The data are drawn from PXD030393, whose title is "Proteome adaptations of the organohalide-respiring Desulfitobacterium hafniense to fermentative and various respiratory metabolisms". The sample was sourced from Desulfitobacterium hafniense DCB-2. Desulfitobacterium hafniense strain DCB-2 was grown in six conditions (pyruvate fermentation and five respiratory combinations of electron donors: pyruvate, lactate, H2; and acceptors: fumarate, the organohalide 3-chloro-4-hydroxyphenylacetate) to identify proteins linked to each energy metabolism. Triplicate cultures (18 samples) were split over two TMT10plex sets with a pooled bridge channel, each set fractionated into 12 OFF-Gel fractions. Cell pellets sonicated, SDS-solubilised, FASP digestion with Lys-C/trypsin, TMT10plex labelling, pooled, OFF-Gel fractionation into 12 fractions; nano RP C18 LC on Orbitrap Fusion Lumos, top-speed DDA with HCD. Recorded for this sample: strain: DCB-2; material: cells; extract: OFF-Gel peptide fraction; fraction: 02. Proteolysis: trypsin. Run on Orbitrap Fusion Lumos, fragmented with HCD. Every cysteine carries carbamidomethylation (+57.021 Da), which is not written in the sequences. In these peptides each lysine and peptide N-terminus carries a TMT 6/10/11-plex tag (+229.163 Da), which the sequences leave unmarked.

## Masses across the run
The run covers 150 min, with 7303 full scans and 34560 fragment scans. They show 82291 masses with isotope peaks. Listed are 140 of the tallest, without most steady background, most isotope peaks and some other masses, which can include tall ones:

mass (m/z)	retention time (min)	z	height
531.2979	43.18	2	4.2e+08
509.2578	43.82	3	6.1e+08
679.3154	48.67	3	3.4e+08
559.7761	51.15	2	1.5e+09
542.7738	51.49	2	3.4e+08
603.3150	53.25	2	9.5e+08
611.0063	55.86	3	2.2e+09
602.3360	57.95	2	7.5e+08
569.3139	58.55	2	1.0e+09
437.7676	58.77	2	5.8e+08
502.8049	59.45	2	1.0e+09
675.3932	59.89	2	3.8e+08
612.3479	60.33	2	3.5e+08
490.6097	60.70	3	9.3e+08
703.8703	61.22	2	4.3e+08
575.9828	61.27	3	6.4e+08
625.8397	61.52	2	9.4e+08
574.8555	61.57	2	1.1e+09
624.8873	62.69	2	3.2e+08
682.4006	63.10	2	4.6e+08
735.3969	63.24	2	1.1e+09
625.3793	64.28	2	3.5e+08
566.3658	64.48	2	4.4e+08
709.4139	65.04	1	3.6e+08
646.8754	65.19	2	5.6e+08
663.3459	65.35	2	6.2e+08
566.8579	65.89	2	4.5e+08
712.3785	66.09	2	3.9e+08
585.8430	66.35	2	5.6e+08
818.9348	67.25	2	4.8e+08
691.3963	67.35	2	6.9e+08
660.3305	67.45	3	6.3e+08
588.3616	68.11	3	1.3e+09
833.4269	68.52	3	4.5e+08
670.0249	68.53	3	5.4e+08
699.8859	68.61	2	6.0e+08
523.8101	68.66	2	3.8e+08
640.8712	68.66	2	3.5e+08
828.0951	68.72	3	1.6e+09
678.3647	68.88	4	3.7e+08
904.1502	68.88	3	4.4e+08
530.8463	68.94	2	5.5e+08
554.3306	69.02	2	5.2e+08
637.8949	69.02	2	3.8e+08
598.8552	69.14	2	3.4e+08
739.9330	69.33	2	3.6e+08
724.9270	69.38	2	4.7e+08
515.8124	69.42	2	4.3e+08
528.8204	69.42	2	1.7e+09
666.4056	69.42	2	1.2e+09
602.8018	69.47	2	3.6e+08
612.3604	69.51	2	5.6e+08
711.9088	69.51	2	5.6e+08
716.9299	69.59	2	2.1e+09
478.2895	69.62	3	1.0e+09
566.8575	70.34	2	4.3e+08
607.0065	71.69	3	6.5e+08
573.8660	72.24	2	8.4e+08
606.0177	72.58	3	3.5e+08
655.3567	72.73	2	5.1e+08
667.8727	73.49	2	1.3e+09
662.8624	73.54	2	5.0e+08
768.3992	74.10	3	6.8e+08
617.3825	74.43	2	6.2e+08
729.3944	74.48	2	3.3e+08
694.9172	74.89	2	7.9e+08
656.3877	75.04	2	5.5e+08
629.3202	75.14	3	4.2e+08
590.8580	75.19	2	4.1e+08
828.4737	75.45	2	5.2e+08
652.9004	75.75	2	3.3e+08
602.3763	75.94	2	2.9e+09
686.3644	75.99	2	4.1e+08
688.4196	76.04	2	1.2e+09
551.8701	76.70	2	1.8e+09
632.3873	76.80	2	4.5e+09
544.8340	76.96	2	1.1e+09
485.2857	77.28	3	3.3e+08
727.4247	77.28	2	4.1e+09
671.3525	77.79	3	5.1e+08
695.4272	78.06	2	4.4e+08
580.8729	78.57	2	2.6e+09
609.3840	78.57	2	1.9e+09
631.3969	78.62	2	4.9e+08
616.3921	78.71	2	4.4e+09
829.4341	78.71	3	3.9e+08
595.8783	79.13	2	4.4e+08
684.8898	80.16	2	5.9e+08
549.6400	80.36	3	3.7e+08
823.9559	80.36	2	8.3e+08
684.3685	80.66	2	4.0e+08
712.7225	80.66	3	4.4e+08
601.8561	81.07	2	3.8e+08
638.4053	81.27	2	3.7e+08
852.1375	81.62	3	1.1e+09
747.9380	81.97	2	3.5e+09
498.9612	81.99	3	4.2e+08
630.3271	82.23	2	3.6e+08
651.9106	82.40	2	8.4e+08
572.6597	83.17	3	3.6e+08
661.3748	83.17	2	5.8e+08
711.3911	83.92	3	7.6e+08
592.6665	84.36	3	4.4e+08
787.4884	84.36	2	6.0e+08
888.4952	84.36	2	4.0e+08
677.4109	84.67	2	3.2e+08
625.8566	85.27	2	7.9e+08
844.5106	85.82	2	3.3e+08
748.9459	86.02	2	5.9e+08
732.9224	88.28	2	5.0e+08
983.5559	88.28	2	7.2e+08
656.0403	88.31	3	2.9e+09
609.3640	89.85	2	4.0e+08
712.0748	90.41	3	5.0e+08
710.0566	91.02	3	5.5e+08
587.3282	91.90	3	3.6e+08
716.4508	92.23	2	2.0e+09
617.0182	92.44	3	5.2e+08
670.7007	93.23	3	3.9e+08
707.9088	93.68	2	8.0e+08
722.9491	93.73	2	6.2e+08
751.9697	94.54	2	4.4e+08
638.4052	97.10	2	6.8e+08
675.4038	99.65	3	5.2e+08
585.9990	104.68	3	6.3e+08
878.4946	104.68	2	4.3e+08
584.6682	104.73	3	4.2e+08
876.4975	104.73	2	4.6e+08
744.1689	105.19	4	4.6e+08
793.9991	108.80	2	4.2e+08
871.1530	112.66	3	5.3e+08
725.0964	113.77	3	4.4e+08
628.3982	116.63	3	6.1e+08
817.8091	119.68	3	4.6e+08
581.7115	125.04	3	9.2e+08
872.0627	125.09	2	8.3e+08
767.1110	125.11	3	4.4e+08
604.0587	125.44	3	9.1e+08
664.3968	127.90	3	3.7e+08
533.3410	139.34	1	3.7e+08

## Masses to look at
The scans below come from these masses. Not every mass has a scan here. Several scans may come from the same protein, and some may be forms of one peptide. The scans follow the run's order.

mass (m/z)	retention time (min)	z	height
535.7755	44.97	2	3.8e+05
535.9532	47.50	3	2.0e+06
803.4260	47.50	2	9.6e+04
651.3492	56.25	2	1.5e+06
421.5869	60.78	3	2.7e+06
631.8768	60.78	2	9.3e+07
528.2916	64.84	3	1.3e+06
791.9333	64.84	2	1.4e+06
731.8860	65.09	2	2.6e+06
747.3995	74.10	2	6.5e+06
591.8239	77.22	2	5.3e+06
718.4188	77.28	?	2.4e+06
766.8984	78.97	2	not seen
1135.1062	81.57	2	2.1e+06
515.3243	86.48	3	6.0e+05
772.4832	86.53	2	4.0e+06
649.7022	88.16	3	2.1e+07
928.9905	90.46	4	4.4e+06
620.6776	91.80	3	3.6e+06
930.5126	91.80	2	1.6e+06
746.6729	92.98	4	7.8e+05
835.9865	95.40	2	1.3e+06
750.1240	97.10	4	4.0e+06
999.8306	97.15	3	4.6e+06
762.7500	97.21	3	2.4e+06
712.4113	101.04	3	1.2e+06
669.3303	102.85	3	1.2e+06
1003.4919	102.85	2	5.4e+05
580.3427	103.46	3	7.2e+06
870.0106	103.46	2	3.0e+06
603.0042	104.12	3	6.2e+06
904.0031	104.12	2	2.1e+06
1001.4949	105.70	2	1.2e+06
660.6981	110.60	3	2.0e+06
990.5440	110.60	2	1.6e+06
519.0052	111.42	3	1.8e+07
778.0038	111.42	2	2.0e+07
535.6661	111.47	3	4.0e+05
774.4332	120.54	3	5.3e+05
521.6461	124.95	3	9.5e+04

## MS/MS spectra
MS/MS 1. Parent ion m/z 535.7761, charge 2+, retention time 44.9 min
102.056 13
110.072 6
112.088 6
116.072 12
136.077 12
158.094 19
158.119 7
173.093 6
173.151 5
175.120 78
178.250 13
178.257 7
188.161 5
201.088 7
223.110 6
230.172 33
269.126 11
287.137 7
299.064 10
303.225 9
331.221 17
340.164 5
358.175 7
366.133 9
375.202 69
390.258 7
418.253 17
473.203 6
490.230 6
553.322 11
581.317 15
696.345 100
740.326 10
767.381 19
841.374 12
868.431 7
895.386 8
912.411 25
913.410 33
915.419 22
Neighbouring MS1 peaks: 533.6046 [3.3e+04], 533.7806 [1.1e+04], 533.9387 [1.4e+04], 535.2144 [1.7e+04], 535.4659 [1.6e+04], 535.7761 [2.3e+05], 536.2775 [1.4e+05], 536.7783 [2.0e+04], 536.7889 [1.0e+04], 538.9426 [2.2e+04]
Rank 1: TSYDAER
Assignment confidence: secure
Fragment assignments: 102.06 imm(E) | 112.09 imm(R-NH3) | 136.08 imm(Y) | 158.09 y1-NH3 | 173.09 internal-AE-CO | 175.12 y1 | 201.09 internal-AE | 230.17 cleaved tag | 287.14 y2-NH3 | 303.23 a1 | 331.22 b1 | 358.18 y3-NH3 | 366.13 internal-SYD | 375.20 y3 | 390.26 a2 | 418.25 b2 | 473.20 y4-NH3 | 490.23 y4 | 553.32 a3 | 581.32 b3 | 696.35 b4 | 740.33 y6 | 767.38 b5

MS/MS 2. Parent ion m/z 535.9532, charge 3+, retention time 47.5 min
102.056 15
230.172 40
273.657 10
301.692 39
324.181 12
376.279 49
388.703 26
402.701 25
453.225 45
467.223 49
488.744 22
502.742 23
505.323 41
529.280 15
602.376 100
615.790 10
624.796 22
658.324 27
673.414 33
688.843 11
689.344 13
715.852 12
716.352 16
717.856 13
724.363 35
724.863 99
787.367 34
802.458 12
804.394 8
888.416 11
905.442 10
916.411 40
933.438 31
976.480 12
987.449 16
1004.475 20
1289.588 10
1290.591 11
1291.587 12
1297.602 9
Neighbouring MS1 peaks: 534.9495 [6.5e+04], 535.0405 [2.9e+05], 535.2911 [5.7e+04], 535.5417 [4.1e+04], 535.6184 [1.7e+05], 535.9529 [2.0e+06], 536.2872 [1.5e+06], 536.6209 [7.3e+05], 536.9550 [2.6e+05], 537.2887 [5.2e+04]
Rank 1: CREEEAPEK
Assignment confidence: secure
Fragment assignments: 102.06 imm(E) | 230.17 cleaved tag | 273.66 b2 2+ | 301.69 y3 2+ | 376.28 y1 | 402.70 b4 2+ | 467.22 b5 2+ | 502.74 b6 2+ | 505.32 y2 | 529.28 b2-NH3 | 602.38 y3 | 615.79 b8 2+ | 658.32 b3-NH3 | 673.41 y4 | 787.37 b4-NH3 | 802.46 y5 | 804.39 b4 | 905.44 a5 | 916.41 b5-NH3 | 933.44 b5 | 976.48 a6 | 987.45 b6-NH3 | 1004.48 b6

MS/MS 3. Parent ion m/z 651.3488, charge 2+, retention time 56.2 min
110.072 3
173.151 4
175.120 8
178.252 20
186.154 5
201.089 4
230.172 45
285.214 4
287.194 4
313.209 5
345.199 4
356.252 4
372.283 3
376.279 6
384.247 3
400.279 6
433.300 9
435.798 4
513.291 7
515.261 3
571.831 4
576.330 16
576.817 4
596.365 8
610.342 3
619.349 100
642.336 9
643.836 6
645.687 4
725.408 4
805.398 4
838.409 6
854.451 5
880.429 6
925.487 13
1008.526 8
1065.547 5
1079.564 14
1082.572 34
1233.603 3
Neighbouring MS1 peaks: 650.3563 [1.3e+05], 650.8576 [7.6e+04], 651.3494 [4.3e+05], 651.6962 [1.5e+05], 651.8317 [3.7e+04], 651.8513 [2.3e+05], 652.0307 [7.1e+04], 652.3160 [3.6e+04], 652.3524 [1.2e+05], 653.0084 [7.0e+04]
Rank 1: M[Oxidation]AEEYGK
Assignment confidence: probable
Fragment assignments: 230.17 cleaved tag | 376.28 y1 | 384.25 b2-CH4SO | 433.30 y2 | 513.29 b3-CH4SO | 596.37 y3 | 619.35 precursor-CH4SO 2+ | 642.34 b4-CH4SO | 725.41 y4 | 805.40 b5-CH4SO | 854.45 y5 | 925.49 y6

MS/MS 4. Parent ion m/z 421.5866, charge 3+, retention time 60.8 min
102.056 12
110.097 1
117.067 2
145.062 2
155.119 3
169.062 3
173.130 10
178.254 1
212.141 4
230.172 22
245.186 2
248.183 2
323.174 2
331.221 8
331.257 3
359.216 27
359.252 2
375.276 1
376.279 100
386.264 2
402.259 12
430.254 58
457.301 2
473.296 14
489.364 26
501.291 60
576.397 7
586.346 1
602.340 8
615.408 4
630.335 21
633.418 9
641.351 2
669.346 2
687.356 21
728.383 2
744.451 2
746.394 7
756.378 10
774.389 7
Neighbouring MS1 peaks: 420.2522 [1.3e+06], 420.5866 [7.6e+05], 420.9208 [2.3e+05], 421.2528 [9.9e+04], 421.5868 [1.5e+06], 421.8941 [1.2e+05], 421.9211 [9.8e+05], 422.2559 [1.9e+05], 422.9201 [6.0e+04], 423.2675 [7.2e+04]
Rank 1: EAAEGSLK
Assignment confidence: secure
Fragment assignments: 102.06 imm(E) | 117.07 internal-GS-CO | 145.06 internal-GS | 230.17 cleaved tag | 245.19 y2 2+ | 331.22 a1 | 359.22 b1 | 359.25 y1-NH3 | 376.28 y1 | 402.26 a2 | 430.25 b2 | 473.30 a3 | 489.36 y2 | 501.29 b3 | 576.40 y3 | 602.34 a4 | 615.41 y4-H2O | 630.34 b4 | 633.42 y4 | 669.35 b5-H2O | 687.36 b5 | 744.45 y5-H2O | 746.39 a6 | 756.38 b6-H2O | 774.39 b6

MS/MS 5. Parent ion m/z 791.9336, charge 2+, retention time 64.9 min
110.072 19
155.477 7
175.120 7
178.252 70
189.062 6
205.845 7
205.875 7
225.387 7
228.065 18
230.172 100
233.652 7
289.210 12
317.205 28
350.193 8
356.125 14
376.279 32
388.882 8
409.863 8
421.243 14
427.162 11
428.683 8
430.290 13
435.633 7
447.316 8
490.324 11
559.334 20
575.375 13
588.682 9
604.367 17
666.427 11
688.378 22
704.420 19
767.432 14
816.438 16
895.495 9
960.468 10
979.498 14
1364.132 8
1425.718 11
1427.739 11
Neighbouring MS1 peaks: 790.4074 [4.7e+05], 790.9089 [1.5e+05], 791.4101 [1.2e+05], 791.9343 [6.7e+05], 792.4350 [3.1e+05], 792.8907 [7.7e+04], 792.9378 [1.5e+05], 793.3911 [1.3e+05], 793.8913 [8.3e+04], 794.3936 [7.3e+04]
Rank 1: SLEEQYNNK
Assignment confidence: secure
Fragment assignments: 230.17 cleaved tag | 289.21 a1 | 317.21 b1 | 376.28 y1 | 430.29 b2 | 490.32 y2 | 559.33 b3 | 604.37 y3 | 688.38 b4 | 767.43 y4 | 816.44 b5 | 895.50 y5 | 979.50 b6

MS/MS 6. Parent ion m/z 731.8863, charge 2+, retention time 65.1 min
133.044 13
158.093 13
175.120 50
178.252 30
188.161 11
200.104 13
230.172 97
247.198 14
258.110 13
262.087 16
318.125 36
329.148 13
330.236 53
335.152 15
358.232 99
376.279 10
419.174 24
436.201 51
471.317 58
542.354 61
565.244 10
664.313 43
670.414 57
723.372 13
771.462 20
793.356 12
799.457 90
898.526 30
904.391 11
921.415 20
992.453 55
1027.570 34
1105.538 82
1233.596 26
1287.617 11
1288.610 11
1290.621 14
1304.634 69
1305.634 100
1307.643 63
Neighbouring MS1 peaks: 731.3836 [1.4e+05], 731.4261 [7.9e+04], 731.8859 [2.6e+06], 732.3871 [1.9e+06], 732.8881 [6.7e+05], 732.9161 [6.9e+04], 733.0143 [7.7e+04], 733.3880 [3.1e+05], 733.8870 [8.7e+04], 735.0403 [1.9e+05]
Rank 1: QLAQEVETCR
Assignment confidence: secure
Fragment assignments: 133.04 imm(C(cam)) | 158.09 y1-NH3 | 175.12 y1 | 200.10 internal-AQ | 230.17 cleaved tag | 258.11 internal-QE | 262.09 internal-TC | 318.13 y2-NH3 | 329.15 internal-AQE | 330.24 a1 | 335.15 y2 | 358.23 b1 | 419.17 y3-NH3 | 436.20 y3 | 471.32 b2 | 542.35 b3 | 565.24 y4 | 664.31 y5 | 670.41 b4 | 723.37 precursor-NH3 2+ | 771.46 a5 | 793.36 y6 | 799.46 b5 | 898.53 b6 | 904.39 y7-NH3 | 921.42 y7 | 992.45 y8 | 1027.57 b7 | 1105.54 y9

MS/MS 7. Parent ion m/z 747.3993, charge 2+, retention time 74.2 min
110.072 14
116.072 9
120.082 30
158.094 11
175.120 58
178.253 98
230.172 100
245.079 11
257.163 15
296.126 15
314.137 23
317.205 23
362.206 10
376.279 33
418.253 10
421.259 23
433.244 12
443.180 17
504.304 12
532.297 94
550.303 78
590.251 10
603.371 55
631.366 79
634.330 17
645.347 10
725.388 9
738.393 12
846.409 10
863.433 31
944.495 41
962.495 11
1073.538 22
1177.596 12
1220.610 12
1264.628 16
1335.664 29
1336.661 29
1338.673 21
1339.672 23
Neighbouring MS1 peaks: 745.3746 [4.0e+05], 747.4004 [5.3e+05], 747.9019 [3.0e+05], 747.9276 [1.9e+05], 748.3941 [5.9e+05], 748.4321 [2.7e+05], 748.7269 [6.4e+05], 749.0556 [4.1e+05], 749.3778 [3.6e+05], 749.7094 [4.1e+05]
Rank 1: STNVPTDEFVR
Assignment confidence: secure
Fragment assignments: 120.08 imm(F) | 158.09 y1-NH3 | 175.12 y1 | 230.17 cleaved tag | 245.08 internal-DE | 257.16 y2-NH3 | 296.13 internal-PTD-H2O | 314.14 internal-PTD | 317.21 b1 | 418.25 b2 | 421.26 y3 | 443.18 internal-PTDE | 504.30 a3 | 532.30 b3 | 550.30 y4 | 590.25 internal-PTDEF | 603.37 a4 | 631.37 b4 | 738.39 precursor-H2O 2+ | 846.41 y7-NH3 | 863.43 y7 | 944.50 b7 | 962.50 y8 | 1073.54 b8 | 1177.60 y10 | 1220.61 b9

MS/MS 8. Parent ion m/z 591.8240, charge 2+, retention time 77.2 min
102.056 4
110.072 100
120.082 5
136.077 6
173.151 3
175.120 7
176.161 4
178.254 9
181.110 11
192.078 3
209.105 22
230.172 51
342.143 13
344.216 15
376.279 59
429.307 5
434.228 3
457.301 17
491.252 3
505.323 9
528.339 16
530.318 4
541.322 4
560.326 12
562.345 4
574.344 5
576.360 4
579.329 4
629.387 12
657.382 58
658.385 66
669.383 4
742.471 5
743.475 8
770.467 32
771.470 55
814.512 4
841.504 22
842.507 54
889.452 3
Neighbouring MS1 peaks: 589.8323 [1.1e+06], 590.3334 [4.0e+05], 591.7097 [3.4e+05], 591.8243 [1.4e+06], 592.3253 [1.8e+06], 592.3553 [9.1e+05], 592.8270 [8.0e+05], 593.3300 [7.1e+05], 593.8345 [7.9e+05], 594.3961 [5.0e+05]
Rank 1: NLAELAHAD
Assignment confidence: secure
Fragment assignments: 102.06 imm(E) | 110.07 imm(H) | 230.17 cleaved tag | 342.14 y3 | 344.22 b1 | 429.31 a2 | 457.30 b2 | 528.34 b3 | 629.39 a4 | 657.38 b4 | 742.47 a5 | 770.47 b5 | 841.50 b6

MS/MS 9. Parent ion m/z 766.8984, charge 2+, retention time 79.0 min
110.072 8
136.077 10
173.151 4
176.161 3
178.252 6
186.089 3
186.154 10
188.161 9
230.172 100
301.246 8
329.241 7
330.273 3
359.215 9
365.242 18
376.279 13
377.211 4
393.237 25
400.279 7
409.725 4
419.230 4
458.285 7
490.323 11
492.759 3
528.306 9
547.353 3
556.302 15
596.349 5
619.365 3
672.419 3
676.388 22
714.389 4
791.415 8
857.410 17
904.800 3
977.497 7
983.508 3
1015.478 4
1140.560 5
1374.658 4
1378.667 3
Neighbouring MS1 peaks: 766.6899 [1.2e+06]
Rank 1: YYWDGENK
Assignment confidence: secure
Fragment assignments: 136.08 imm(Y) | 230.17 cleaved tag | 365.24 a1 | 376.28 y1 | 393.24 b1 | 490.32 y2 | 528.31 a2 | 556.30 b2 | 619.37 y3 | 676.39 y4 | 714.39 a3 | 791.42 y5 | 857.41 b4 | 977.50 y6 | 1140.56 y7

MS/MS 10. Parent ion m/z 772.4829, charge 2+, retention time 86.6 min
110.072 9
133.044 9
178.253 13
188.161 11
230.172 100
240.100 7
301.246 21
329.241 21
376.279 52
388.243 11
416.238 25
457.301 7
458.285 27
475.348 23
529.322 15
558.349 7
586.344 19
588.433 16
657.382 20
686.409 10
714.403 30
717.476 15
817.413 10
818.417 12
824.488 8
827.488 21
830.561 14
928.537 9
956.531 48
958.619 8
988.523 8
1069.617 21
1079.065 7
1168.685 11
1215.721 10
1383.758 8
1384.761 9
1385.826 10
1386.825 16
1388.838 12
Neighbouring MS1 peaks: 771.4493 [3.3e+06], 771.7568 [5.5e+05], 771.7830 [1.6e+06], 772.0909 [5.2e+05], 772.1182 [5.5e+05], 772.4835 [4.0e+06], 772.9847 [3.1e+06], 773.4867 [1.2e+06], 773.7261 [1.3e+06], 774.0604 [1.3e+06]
Rank 1: VEQQLEIVK
Assignment confidence: secure
Fragment assignments: 230.17 cleaved tag | 301.25 a1 | 329.24 b1 | 376.28 y1 | 458.29 b2 | 475.35 y2 | 558.35 a3 | 586.34 b3 | 588.43 y3 | 686.41 a4 | 714.40 b4 | 717.48 y4 | 827.49 b5 | 830.56 y5 | 928.54 a6 | 956.53 b6 | 958.62 y6 | 1069.62 b7 | 1168.69 b8 | 1215.72 y8
Further peaks fit a co-eluting peptide: GELQCIGATTLDEYRK, 3+, precursor 771.42. Ions: 416.24 b2 | 529.32 b3 | 657.38 b4 | 817.41 b5 | 824.49 y4

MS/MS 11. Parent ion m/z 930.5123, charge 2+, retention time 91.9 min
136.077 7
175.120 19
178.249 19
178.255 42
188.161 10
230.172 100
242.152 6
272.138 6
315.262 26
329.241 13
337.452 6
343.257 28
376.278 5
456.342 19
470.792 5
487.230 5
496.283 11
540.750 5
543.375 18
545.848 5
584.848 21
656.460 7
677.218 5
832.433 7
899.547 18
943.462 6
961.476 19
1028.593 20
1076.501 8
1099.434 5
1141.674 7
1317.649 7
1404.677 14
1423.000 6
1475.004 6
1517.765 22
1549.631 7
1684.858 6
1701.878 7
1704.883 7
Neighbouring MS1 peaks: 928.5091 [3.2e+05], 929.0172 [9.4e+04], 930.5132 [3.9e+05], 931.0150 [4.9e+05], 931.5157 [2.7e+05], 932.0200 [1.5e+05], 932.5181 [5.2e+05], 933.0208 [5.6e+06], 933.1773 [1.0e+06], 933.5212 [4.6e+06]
Rank 1: ILSLQDEIQSSQNR
Assignment confidence: secure
Fragment assignments: 175.12 y1 | 230.17 cleaved tag | 242.15 internal-LQ | 272.14 y2-NH3 | 315.26 a1 | 343.26 b1 | 456.34 b2 | 487.23 y4-NH3 | 543.38 b3 | 656.46 b4 | 832.43 y7 | 899.55 b6 | 943.46 y8-H2O | 961.48 y8 | 1028.59 b7 | 1076.50 y9 | 1141.67 b8 | 1317.65 y11 | 1404.68 y12 | 1517.77 y13

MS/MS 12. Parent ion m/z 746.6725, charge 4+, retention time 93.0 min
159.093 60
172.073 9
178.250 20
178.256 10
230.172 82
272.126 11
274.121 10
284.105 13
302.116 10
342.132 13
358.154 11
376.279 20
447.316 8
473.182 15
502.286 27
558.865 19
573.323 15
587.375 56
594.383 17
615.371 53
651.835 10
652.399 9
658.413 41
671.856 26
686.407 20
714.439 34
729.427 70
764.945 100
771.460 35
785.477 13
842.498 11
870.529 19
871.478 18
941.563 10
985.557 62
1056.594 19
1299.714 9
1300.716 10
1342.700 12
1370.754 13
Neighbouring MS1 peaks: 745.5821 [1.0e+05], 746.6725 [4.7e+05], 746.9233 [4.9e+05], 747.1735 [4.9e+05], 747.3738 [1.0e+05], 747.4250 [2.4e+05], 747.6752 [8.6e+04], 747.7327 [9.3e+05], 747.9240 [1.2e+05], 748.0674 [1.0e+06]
Rank 1: not identified

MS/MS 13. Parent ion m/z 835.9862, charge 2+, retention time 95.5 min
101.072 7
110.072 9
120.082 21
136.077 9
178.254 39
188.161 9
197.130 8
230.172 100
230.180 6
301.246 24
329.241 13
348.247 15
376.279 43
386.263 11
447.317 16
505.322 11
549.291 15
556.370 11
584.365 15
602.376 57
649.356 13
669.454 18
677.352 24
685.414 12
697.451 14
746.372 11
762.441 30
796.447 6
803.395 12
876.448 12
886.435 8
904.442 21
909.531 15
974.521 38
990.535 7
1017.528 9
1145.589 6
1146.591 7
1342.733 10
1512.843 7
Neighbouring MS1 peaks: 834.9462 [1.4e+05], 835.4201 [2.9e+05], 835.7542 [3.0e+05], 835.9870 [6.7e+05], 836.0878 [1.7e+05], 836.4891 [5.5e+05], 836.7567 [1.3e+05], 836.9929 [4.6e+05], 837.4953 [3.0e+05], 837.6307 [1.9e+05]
Rank 1: VGPTLPDWEAK
Assignment confidence: secure
Fragment assignments: 230.17 cleaved tag | 301.25 a1 | 329.24 b1 | 376.28 y1 | 386.26 b2 | 447.32 y2 | 556.37 a4 | 584.37 b4 | 669.45 a5 | 697.45 b5 | 762.44 y4 | 909.53 b7 | 974.52 y6 | 1342.73 y10

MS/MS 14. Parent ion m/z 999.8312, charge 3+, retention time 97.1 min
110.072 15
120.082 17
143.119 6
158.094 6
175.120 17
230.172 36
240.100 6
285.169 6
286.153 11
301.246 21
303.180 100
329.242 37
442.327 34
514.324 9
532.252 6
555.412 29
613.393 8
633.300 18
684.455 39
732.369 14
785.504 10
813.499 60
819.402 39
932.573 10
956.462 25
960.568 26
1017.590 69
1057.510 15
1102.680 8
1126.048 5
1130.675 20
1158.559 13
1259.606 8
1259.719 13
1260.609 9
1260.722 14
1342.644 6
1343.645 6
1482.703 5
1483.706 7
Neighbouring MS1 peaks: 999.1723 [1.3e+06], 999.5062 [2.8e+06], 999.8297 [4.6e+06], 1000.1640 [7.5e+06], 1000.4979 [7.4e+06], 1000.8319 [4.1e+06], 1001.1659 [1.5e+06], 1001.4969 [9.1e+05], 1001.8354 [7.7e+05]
Rank 1: VLLEEFGIEQGM[Oxidation]M[Oxidation]TTTHSVTNDQR
Assignment confidence: secure
Fragment assignments: 110.07 imm(H) | 120.08 imm(F) | 158.09 y1-NH3 | 175.12 y1 | 230.17 cleaved tag | 285.17 y2-H2O | 286.15 y2-NH3 | 301.25 a1 | 303.18 y2 | 329.24 b1 | 442.33 b2 | 532.25 y4 | 555.41 b3 | 633.30 y5 | 684.46 b4 | 732.37 y6 | 785.50 a5 | 813.50 b5 | 819.40 y7 | 932.57 a6 | 956.46 y8 | 960.57 b6 | 1017.59 b7 | 1057.51 y9 | 1102.68 a8 | 1130.68 b8 | 1158.56 y10 | 1259.61 y11 | 1259.72 b9 | 1260.61 y11 isotope | 1260.72 b9 isotope | 1342.64 y12-CH4SO | 1343.65 y12-CH4SO isotope

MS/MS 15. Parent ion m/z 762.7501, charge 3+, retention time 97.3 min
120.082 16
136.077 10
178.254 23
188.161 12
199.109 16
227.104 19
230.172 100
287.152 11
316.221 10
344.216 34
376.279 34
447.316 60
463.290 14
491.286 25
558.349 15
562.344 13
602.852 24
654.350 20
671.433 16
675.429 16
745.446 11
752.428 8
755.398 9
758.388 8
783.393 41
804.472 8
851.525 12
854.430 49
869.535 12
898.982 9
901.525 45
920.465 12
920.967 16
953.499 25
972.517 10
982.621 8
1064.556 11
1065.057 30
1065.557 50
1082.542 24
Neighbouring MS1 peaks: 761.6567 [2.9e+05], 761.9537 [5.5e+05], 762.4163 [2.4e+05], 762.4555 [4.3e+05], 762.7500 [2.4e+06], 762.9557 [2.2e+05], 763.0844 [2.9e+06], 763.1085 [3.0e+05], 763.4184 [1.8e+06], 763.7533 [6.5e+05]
Rank 1: NFYEAVEFRPELDAK
Assignment confidence: secure
Fragment assignments: 120.08 imm(F) | 136.08 imm(Y) | 199.11 internal-PE-CO | 227.10 internal-PE | 230.17 cleaved tag | 316.22 a1 | 344.22 b1 | 376.28 y1 | 447.32 y2 | 463.29 a2 | 491.29 b2 | 562.34 y3 | 602.85 y8 2+ | 654.35 b3 | 675.43 y4 | 752.43 y11 2+ | 755.40 a4 | 783.39 b4 | 804.47 y5 | 854.43 b5 | 901.53 y6 | 920.47 b13 2+ | 920.97 b13 2+ isotope | 953.50 b6 | 1082.54 b7

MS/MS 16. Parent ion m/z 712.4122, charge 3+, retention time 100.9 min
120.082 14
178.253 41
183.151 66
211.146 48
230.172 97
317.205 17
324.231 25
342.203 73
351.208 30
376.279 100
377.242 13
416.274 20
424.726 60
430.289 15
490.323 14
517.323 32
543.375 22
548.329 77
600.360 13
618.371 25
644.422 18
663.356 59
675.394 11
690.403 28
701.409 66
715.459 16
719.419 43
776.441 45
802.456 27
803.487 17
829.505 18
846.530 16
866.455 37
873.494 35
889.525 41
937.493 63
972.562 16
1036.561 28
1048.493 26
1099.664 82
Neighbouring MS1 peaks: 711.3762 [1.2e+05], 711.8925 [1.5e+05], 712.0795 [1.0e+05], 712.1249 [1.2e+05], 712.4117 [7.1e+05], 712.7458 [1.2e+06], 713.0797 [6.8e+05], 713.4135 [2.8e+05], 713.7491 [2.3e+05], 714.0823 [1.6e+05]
Rank 1: SVTTTM[Oxidation]AVPILLDGDK
Assignment confidence: secure
Fragment assignments: 183.15 internal-PI-CO | 211.15 internal-PI | 230.17 cleaved tag | 317.21 b1 | 324.23 internal-PIL | 342.20 internal-LLD | 376.28 y1 | 416.27 b2 | 517.32 b3 | 548.33 y3 | 600.36 b4-H2O | 618.37 b4 | 663.36 y4 | 701.41 b5-H2O | 719.42 b5 | 776.44 y5 | 802.46 b6-CH4SO | 866.46 b6 | 873.49 b7-CH4SO | 889.53 y6 | 937.49 b7 | 972.56 b8-CH4SO | 1036.56 b8 | 1099.66 y8

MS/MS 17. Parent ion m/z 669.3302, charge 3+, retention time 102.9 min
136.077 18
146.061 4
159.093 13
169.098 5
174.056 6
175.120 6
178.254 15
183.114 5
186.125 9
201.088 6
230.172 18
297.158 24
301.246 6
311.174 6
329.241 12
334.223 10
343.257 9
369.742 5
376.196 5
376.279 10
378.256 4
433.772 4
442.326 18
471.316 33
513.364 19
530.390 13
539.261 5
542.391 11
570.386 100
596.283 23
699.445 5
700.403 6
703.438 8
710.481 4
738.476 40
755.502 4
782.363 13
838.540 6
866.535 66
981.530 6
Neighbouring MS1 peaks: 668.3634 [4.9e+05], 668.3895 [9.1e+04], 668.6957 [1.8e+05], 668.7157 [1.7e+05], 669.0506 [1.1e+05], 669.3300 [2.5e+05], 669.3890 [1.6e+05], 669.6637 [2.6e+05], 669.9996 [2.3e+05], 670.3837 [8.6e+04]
Rank 1: VLAW[Trp->Kynurenin]YDNEWGYSNR
Assignment confidence: probable
Fragment assignments: 136.08 imm(Y) | 159.09 imm(W) | 175.12 y1 | 230.17 cleaved tag | 301.25 a1 | 329.24 b1 | 376.20 y3 | 442.33 b2 | 513.36 b3 | 539.26 y4 | 596.28 y5 | 703.44 b4 | 782.36 y6 | 981.53 b6

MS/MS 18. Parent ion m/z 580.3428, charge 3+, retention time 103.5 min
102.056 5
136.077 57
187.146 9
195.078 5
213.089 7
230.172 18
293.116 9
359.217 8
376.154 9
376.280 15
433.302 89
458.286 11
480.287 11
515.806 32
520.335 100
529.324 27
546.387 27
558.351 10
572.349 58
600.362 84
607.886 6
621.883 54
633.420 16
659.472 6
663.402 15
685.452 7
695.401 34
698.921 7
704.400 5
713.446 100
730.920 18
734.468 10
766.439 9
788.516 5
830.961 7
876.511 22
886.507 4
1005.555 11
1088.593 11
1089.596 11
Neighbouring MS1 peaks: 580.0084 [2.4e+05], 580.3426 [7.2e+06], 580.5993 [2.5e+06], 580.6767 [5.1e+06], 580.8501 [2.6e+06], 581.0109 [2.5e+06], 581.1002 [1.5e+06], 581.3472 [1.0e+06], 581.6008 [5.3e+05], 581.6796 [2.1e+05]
Rank 1: EVAALYETISGK
Assignment confidence: secure
Fragment assignments: 102.06 imm(E) | 136.08 imm(Y) | 230.17 cleaved tag | 293.12 internal-YE | 359.22 b1 | 376.28 y1 | 433.30 y2 | 458.29 b2 | 520.34 y3 | 529.32 b3 | 600.36 b4 | 633.42 y4 | 685.45 a5 | 713.45 b5 | 734.47 y5 | 876.51 b6 | 1005.56 b7 | 1088.59 b8-H2O | 1089.60 b8-H2O isotope

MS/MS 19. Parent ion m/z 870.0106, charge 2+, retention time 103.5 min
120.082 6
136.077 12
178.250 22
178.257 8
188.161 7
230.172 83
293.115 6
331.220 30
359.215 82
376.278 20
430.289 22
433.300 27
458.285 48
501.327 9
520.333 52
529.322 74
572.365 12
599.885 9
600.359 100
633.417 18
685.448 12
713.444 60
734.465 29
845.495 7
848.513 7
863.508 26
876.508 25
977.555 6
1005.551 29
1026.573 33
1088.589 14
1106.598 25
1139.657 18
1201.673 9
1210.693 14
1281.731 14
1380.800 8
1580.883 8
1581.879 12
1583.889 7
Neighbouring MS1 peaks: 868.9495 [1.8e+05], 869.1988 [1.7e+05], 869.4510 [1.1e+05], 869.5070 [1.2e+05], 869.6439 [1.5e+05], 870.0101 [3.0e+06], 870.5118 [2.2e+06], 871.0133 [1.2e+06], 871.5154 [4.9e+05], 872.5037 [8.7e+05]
The same neutral mass as scan 18, in a different charge state and at about the same time. The peaks in common include that scan's b5, b6, b7, y1, y2, y3, y4 and y5.
Rank 1: EVAALYETISGK
Assignment confidence: secure
Fragment assignments: 136.08 imm(Y) | 230.17 cleaved tag | 293.12 internal-YE | 331.22 a1 | 359.22 b1 | 376.28 y1 | 430.29 a2 | 433.30 y2 | 458.29 b2 | 501.33 a3 | 520.33 y3 | 529.32 b3 | 572.37 a4 | 600.36 b4 | 633.42 y4 | 685.45 a5 | 713.44 b5 | 734.47 y5 | 845.50 y6-H2O | 848.51 a6 | 863.51 y6 | 876.51 b6 | 977.56 a7 | 1005.55 b7 | 1026.57 y7 | 1088.59 b8-H2O | 1106.60 b8 | 1139.66 y8 | 1201.67 b9-H2O | 1210.69 y9 | 1281.73 y10 | 1380.80 y11

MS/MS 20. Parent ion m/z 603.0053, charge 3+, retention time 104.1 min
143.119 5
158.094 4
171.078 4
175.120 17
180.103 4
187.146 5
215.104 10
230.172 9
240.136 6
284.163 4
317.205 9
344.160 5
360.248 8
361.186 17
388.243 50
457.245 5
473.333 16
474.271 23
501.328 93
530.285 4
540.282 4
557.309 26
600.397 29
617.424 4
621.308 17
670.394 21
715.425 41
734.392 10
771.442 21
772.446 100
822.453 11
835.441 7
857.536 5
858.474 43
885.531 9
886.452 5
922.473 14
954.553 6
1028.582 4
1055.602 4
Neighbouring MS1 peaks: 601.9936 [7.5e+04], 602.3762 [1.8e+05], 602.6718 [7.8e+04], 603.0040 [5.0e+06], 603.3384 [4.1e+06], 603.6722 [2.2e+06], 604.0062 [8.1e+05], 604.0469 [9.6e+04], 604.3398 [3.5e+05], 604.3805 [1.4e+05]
Rank 1: SAIVDGLSTLM[Oxidation]LGER
Assignment confidence: secure
Fragment assignments: 158.09 y1-NH3 | 175.12 y1 | 215.10 internal-VD | 230.17 cleaved tag | 317.21 b1 | 344.16 y3-NH3 | 360.25 a2 | 361.19 y3 | 388.24 b2 | 457.25 y4-NH3 | 473.33 a3 | 474.27 y4 | 501.33 b3 | 557.31 y5-CH4SO | 600.40 b4 | 621.31 y5 | 670.39 y6-CH4SO | 715.43 b5 | 734.39 y6 | 771.44 y7-CH4SO | 772.45 b6 | 835.44 y7 | 857.54 a7 | 858.47 y8-CH4SO | 885.53 b7 | 922.47 y8 | 954.55 b8-H2O | 1028.58 y10-CH4SO | 1055.60 b9-H2O

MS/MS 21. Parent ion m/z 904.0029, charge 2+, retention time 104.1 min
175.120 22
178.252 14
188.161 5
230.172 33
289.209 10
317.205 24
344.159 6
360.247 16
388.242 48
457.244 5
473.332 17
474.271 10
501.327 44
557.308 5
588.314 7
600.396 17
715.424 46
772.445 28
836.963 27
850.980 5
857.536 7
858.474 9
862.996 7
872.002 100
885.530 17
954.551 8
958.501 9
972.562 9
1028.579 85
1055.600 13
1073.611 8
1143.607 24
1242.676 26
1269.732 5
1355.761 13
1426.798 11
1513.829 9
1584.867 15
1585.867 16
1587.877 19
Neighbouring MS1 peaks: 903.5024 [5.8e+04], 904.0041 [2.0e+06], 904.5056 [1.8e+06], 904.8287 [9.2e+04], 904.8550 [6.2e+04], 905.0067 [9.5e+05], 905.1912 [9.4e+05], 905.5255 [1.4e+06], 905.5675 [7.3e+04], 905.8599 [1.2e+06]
The same neutral mass as scan 20, at another charge and at about the same time. The peaks in common include that scan's b2, b3, b4, b5, b6, b7, y1 and y4.
Rank 1: SAIVDGLSTLM[Oxidation]LGER
Assignment confidence: secure
Fragment assignments: 175.12 y1 | 230.17 cleaved tag | 289.21 a1 | 317.21 b1 | 344.16 y3-NH3 | 360.25 a2 | 388.24 b2 | 457.24 y4-NH3 | 473.33 a3 | 474.27 y4 | 501.33 b3 | 557.31 y5-CH4SO | 600.40 b4 | 715.42 b5 | 772.45 b6 | 857.54 a7 | 858.47 y8-CH4SO | 872.00 precursor-CH4SO 2+ | 885.53 b7 | 954.55 b8-H2O | 972.56 b8 | 1028.58 y10-CH4SO | 1055.60 b9-H2O | 1073.61 b9 | 1143.61 y11-CH4SO | 1242.68 y12-CH4SO | 1269.73 b11-CH4SO | 1355.76 y13-CH4SO | 1426.80 y14-CH4SO

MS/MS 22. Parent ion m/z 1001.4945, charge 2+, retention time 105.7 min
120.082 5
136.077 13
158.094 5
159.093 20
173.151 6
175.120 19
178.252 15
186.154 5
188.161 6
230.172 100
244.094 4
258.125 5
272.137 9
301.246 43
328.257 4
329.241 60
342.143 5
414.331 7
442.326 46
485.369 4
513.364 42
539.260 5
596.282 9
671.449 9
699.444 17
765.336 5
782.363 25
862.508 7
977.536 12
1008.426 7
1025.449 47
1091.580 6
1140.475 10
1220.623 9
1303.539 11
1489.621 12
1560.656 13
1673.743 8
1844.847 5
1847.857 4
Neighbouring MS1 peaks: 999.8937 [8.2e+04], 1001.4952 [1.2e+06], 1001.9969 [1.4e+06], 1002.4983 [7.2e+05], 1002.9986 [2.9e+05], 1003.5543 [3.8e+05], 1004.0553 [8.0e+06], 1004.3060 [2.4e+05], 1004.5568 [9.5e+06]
Relative to scan 17, the neutral mass is about 3.99 Da lighter. The peaks in common include that scan's b1, b2, b3, y1, y4, y5 and y6. Moved by the same mass: that scan's b4 to 699.44, b6 to 977.54.
Rank 1: VLAWYDNEWGYSNR
Assignment confidence: secure
Fragment assignments: 136.08 imm(Y) | 158.09 y1-NH3 | 159.09 imm(W) | 175.12 y1 | 230.17 cleaved tag | 244.09 internal-NE | 258.13 internal-AW | 272.14 y2-NH3 | 301.25 a1 | 329.24 b1 | 414.33 a2 | 442.33 b2 | 485.37 a3 | 513.36 b3 | 539.26 y4 | 596.28 y5 | 671.45 a4 | 699.44 b4 | 765.34 y6-NH3 | 782.36 y6 | 862.51 b5 | 977.54 b6 | 1008.43 y8-NH3 | 1025.45 y8 | 1091.58 b7 | 1140.48 y9 | 1220.62 b8 | 1303.54 y10 | 1489.62 y11 | 1560.66 y12 | 1673.74 y13

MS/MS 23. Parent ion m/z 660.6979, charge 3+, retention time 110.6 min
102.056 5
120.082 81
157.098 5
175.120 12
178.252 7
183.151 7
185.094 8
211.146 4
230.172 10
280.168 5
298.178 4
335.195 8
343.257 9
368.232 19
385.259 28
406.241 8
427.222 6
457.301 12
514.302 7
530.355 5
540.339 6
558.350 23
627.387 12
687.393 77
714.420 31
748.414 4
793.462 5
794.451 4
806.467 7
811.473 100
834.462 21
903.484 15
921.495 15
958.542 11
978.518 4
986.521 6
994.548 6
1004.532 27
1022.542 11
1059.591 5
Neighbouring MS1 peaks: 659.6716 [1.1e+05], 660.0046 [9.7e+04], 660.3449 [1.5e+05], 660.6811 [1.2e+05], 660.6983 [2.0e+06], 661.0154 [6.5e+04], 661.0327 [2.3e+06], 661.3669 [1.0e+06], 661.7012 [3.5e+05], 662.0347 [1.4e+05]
Rank 1: LNTEFSTFPSLEPIR
Assignment confidence: secure
Fragment assignments: 102.06 imm(E) | 120.08 imm(F) | 157.10 internal-PS-CO | 175.12 y1 | 183.15 internal-PI-CO | 185.09 internal-PS | 211.15 internal-PI | 230.17 cleaved tag | 280.17 internal-PSL-H2O | 298.18 internal-PSL | 343.26 b1 | 368.23 y3-NH3 | 385.26 y3 | 406.24 y7 2+ | 427.22 internal-PSLE | 457.30 b2 | 514.30 y4 | 530.36 a3 | 540.34 b3-H2O | 558.35 b3 | 627.39 y5 | 687.39 b4 | 714.42 y6 | 793.46 y7-H2O | 794.45 y7-NH3 | 806.47 a5 | 811.47 y7 | 834.46 b5 | 903.48 b6-H2O | 921.50 b6 | 958.54 y8 | 994.55 a7 | 1004.53 b7-H2O | 1022.54 b7 | 1059.59 y9

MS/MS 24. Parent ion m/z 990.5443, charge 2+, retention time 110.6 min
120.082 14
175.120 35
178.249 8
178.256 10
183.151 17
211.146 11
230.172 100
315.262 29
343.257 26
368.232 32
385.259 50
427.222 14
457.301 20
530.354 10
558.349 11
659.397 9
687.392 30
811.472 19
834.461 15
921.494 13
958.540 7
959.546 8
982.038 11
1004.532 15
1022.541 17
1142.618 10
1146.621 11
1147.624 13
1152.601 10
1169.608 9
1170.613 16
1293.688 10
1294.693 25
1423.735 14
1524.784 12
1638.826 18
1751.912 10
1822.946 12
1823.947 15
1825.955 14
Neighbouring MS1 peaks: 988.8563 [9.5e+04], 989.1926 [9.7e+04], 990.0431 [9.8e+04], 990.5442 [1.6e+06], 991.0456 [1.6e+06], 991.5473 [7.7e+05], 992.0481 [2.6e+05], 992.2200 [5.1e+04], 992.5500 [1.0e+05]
Same neutral mass as scan 23, in a different charge state and at about the same time. Recurring here: that scan's b4, b5, b6, b7, y1, y3, y7 and y8.
Rank 1: LNTEFSTFPSLEPIR
Assignment confidence: secure
Fragment assignments: 120.08 imm(F) | 175.12 y1 | 183.15 internal-PI-CO | 211.15 internal-PI | 230.17 cleaved tag | 315.26 a1 | 343.26 b1 | 368.23 y3-NH3 | 385.26 y3 | 427.22 internal-PSLE | 457.30 b2 | 530.35 a3 | 558.35 b3 | 659.40 a4 | 687.39 b4 | 811.47 y7 | 834.46 b5 | 921.49 b6 | 958.54 y8 | 959.55 y8 isotope | 982.04 precursor-NH3 2+ | 1004.53 b7-H2O | 1022.54 b7 | 1146.62 y10 | 1147.62 y10 isotope | 1169.61 b8 | 1293.69 y11

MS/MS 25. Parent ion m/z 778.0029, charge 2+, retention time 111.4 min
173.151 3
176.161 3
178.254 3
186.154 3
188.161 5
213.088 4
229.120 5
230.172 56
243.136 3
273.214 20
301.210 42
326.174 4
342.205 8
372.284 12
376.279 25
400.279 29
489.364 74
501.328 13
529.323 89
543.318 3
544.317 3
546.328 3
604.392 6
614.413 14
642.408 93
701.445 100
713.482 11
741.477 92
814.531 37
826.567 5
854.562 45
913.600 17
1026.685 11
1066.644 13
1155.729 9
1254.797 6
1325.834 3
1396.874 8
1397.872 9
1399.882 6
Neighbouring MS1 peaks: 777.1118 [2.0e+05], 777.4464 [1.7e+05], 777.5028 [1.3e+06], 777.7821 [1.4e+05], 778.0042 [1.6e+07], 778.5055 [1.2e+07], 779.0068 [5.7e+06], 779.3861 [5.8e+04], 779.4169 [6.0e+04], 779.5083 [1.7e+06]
Rank 1: AVELVLPDLK
Assignment confidence: secure
Fragment assignments: 213.09 internal-PD | 229.12 internal-VE | 230.17 cleaved tag | 243.14 internal-EL | 273.21 a1 | 301.21 b1 | 326.17 internal-LPD | 342.21 internal-VEL | 372.28 a2 | 376.28 y1 | 400.28 b2 | 489.36 y2 | 501.33 a3 | 529.32 b3 | 604.39 y3 | 614.41 a4 | 642.41 b4 | 701.45 y4 | 713.48 a5 | 741.48 b5 | 814.53 y5 | 826.57 a6 | 854.56 b6 | 913.60 y6 | 1026.69 y7 | 1066.64 b8 | 1155.73 y8 | 1254.80 y9

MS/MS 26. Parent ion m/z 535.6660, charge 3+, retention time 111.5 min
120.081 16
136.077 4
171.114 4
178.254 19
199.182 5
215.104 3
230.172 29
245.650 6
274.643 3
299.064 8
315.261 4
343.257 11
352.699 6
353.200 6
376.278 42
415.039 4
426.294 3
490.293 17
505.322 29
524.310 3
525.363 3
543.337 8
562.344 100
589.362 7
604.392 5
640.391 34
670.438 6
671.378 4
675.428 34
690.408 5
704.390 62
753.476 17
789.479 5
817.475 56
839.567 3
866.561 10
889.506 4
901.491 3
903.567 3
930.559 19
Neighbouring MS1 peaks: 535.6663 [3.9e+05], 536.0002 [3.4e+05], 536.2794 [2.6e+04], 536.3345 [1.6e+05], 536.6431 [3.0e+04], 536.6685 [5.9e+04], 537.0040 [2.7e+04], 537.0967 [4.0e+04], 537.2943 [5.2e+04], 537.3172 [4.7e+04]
Rank 1: LM[Oxidation]VDLLLGEK
Assignment confidence: secure
Fragment assignments: 171.11 internal-LG | 215.10 internal-VD | 230.17 cleaved tag | 315.26 a1 | 343.26 b1 | 376.28 y1 | 426.29 b2-CH4SO | 490.29 b2 | 505.32 y2 | 525.36 b3-CH4SO | 562.34 y3 | 589.36 b3 | 640.39 b4-CH4SO | 675.43 y4 | 704.39 b4 | 753.48 b5-CH4SO | 789.48 a5 | 817.48 b5 | 866.56 b6-CH4SO | 930.56 b6
Further peaks fit a co-eluting peptide: LEAFQALVEK, 3+, precursor 536.00. Ions: 543.34 b3 | 604.39 y3 | 690.41 b4 | 889.51 b6

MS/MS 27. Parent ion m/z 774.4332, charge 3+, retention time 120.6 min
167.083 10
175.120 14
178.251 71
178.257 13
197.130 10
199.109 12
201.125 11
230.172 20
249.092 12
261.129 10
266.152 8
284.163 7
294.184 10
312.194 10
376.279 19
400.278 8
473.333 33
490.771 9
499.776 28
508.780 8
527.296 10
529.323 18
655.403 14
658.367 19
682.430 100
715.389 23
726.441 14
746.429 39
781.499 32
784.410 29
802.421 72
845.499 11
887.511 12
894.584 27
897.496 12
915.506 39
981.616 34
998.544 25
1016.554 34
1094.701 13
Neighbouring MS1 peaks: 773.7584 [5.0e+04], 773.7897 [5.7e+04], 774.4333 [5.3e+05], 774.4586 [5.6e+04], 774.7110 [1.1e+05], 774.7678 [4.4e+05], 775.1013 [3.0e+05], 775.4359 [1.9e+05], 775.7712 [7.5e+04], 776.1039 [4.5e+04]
Rank 1: GIEEGSLTM[Oxidation]LSLVPTLLM[Oxidation]R
Assignment confidence: secure
Fragment assignments: 175.12 y1 | 230.17 cleaved tag | 266.15 y4-NH3 2+ | 294.18 internal-PTL-H2O | 312.19 internal-PTL | 400.28 b2 | 529.32 b3 | 658.37 b4 | 682.43 y6-CH4SO | 715.39 b5 | 746.43 y6 | 781.50 y7-CH4SO | 784.41 b6-H2O | 802.42 b6 | 845.50 y7 | 887.51 a7 | 894.58 y8-CH4SO | 897.50 b7-H2O | 915.51 b7 | 981.62 y9-CH4SO | 998.54 b8-H2O | 1016.55 b8 | 1094.70 y10-CH4SO

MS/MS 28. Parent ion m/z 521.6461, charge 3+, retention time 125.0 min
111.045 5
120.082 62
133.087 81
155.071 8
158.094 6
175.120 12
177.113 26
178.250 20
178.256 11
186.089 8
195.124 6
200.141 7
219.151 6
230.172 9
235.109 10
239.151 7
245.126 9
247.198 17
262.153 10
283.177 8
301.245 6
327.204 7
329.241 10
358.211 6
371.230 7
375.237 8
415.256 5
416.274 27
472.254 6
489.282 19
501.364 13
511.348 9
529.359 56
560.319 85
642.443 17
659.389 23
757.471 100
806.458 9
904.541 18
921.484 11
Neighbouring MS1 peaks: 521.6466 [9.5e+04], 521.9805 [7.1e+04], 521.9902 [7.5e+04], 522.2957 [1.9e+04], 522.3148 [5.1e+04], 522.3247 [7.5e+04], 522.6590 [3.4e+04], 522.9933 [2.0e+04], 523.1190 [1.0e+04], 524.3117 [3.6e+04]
Rank 1: VSLIDFVANLSR
Assignment confidence: secure
Fragment assignments: 120.08 imm(F) | 158.09 y1-NH3 | 175.12 y1 | 186.09 internal-AN | 230.17 cleaved tag | 245.13 y2-NH3 | 262.15 y2 | 301.25 a1 | 329.24 b1 | 358.21 y3-NH3 | 375.24 y3 | 416.27 b2 | 472.25 y4-NH3 | 489.28 y4 | 501.36 a3 | 511.35 b3-H2O | 529.36 b3 | 560.32 y5 | 642.44 b4 | 659.39 y6 | 757.47 b5 | 806.46 y7 | 904.54 b6 | 921.48 y8

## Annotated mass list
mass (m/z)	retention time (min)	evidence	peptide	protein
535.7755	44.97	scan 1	TSYDAER	Chromosome segregation ATPase-like protein (B8FRF7)
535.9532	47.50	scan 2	CREEEAPEK	menE
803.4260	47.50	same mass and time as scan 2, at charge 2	CREEEAPEK	menE
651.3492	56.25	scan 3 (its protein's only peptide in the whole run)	M[Oxidation]AEEYGK	AMP-dependent synthetase/ligase domain-containing protein (B8G0A2) (rests on one peptide)
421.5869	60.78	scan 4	EAAEGSLK	Glyceraldehyde-3-phosphate dehydrogenase (B8FWG9)
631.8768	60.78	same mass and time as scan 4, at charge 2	EAAEGSLK	Glyceraldehyde-3-phosphate dehydrogenase (B8FWG9)
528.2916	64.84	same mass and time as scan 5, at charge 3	SLEEQYNNK	Chromosome segregation ATPase-like protein (B8FRF7)
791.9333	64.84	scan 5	SLEEQYNNK	Chromosome segregation ATPase-like protein (B8FRF7)
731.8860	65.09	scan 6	QLAQEVETCR	Chromosome segregation ATPase-like protein (B8FRF7)
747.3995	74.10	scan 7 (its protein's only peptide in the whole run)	STNVPTDEFVR	Formamidopyrimidine-DNA glycosylase (B8G1A8) (rests on one peptide)
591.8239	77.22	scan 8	NLAELAHAD	menE
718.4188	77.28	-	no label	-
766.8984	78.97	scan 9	YYWDGENK	Chromosome segregation ATPase-like protein (B8FRF7)
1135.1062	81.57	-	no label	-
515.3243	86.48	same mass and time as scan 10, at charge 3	VEQQLEIVK	Chromosome segregation ATPase-like protein (B8FRF7)
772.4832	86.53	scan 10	VEQQLEIVK	Chromosome segregation ATPase-like protein (B8FRF7)
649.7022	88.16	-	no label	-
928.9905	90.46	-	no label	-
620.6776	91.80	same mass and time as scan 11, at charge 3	ILSLQDEIQSSQNR	Chromosome segregation ATPase-like protein (B8FRF7)
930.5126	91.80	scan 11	ILSLQDEIQSSQNR	Chromosome segregation ATPase-like protein (B8FRF7)
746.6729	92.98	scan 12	no label	-
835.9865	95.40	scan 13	VGPTLPDWEAK	NAD-dependent epimerase/dehydratase (B8FTU9)
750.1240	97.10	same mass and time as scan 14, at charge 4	VLLEEFGIEQGM[Oxidation]M[Oxidation]TTTHSVTNDQR	Glyceraldehyde-3-phosphate dehydrogenase (B8FWG9)
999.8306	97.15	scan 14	VLLEEFGIEQGM[Oxidation]M[Oxidation]TTTHSVTNDQR	Glyceraldehyde-3-phosphate dehydrogenase (B8FWG9)
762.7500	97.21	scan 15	NFYEAVEFRPELDAK	Chromosome segregation ATPase-like protein (B8FRF7)
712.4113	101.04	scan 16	SVTTTM[Oxidation]AVPILLDGDK	Chromosome segregation ATPase-like protein (B8FRF7)
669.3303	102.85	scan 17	VLAW[Trp->Kynurenin]YDNEWGYSNR	Glyceraldehyde-3-phosphate dehydrogenase (B8FWG9)
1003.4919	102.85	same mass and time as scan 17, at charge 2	VLAW[Trp->Kynurenin]YDNEWGYSNR	Glyceraldehyde-3-phosphate dehydrogenase (B8FWG9)
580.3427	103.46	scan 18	EVAALYETISGK	NAD-dependent epimerase/dehydratase (B8FTU9)
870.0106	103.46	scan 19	EVAALYETISGK	NAD-dependent epimerase/dehydratase (B8FTU9)
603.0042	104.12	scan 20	SAIVDGLSTLM[Oxidation]LGER	Glyceraldehyde-3-phosphate dehydrogenase (B8FWG9)
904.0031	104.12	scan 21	SAIVDGLSTLM[Oxidation]LGER	Glyceraldehyde-3-phosphate dehydrogenase (B8FWG9)
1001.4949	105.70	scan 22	VLAWYDNEWGYSNR	Glyceraldehyde-3-phosphate dehydrogenase (B8FWG9)
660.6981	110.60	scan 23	LNTEFSTFPSLEPIR	Chromosome segregation ATPase-like protein (B8FRF7)
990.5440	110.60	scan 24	LNTEFSTFPSLEPIR	Chromosome segregation ATPase-like protein (B8FRF7)
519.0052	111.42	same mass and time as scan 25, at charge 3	AVELVLPDLK	Glyceraldehyde-3-phosphate dehydrogenase (B8FWG9)
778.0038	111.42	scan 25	AVELVLPDLK	Glyceraldehyde-3-phosphate dehydrogenase (B8FWG9)
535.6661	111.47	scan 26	LM[Oxidation]VDLLLGEK	Chromosome segregation ATPase-like protein (B8FRF7)
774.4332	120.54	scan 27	GIEEGSLTM[Oxidation]LSLVPTLLM[Oxidation]R	menE
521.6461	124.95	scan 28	VSLIDFVANLSR	Glyceraldehyde-3-phosphate dehydrogenase (B8FWG9)

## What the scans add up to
- Scans 1, 5, 6, 9, 10, 11, 15, 16, 23, 24 and 26: 10 peptides of Chromosome segregation ATPase-like protein (Dhaf_2035, B8FRF7). These scans cover residues 42-57, 71-80, 361-369, 451-460, 473-481, 614-628, 742-755, 773-787, 1028-1034 and 1344-1351 of its 1370 residues.
- Scans 2, 8 and 27: 3 peptides of 2-succinylbenzoate--CoA ligase (menE, B8FTZ1). These scans cover residues 120-128, 210-228 and 445-453 of its 453 residues.
- Scans 4, 14, 17, 20, 21, 22, 25 and 28: 6 peptides of Glyceraldehyde-3-phosphate dehydrogenase (Dhaf_2756, B8FWG9). These scans cover residues 164-187, 216-225, 240-251, 264-271, 292-306 and 310-323 of its 336 residues.
- Scans 13, 18 and 19: 2 peptides of NAD-dependent epimerase/dehydratase (Dhaf_4183, B8FTU9). These scans cover residues 240-251 and 272-282 of its 295 residues.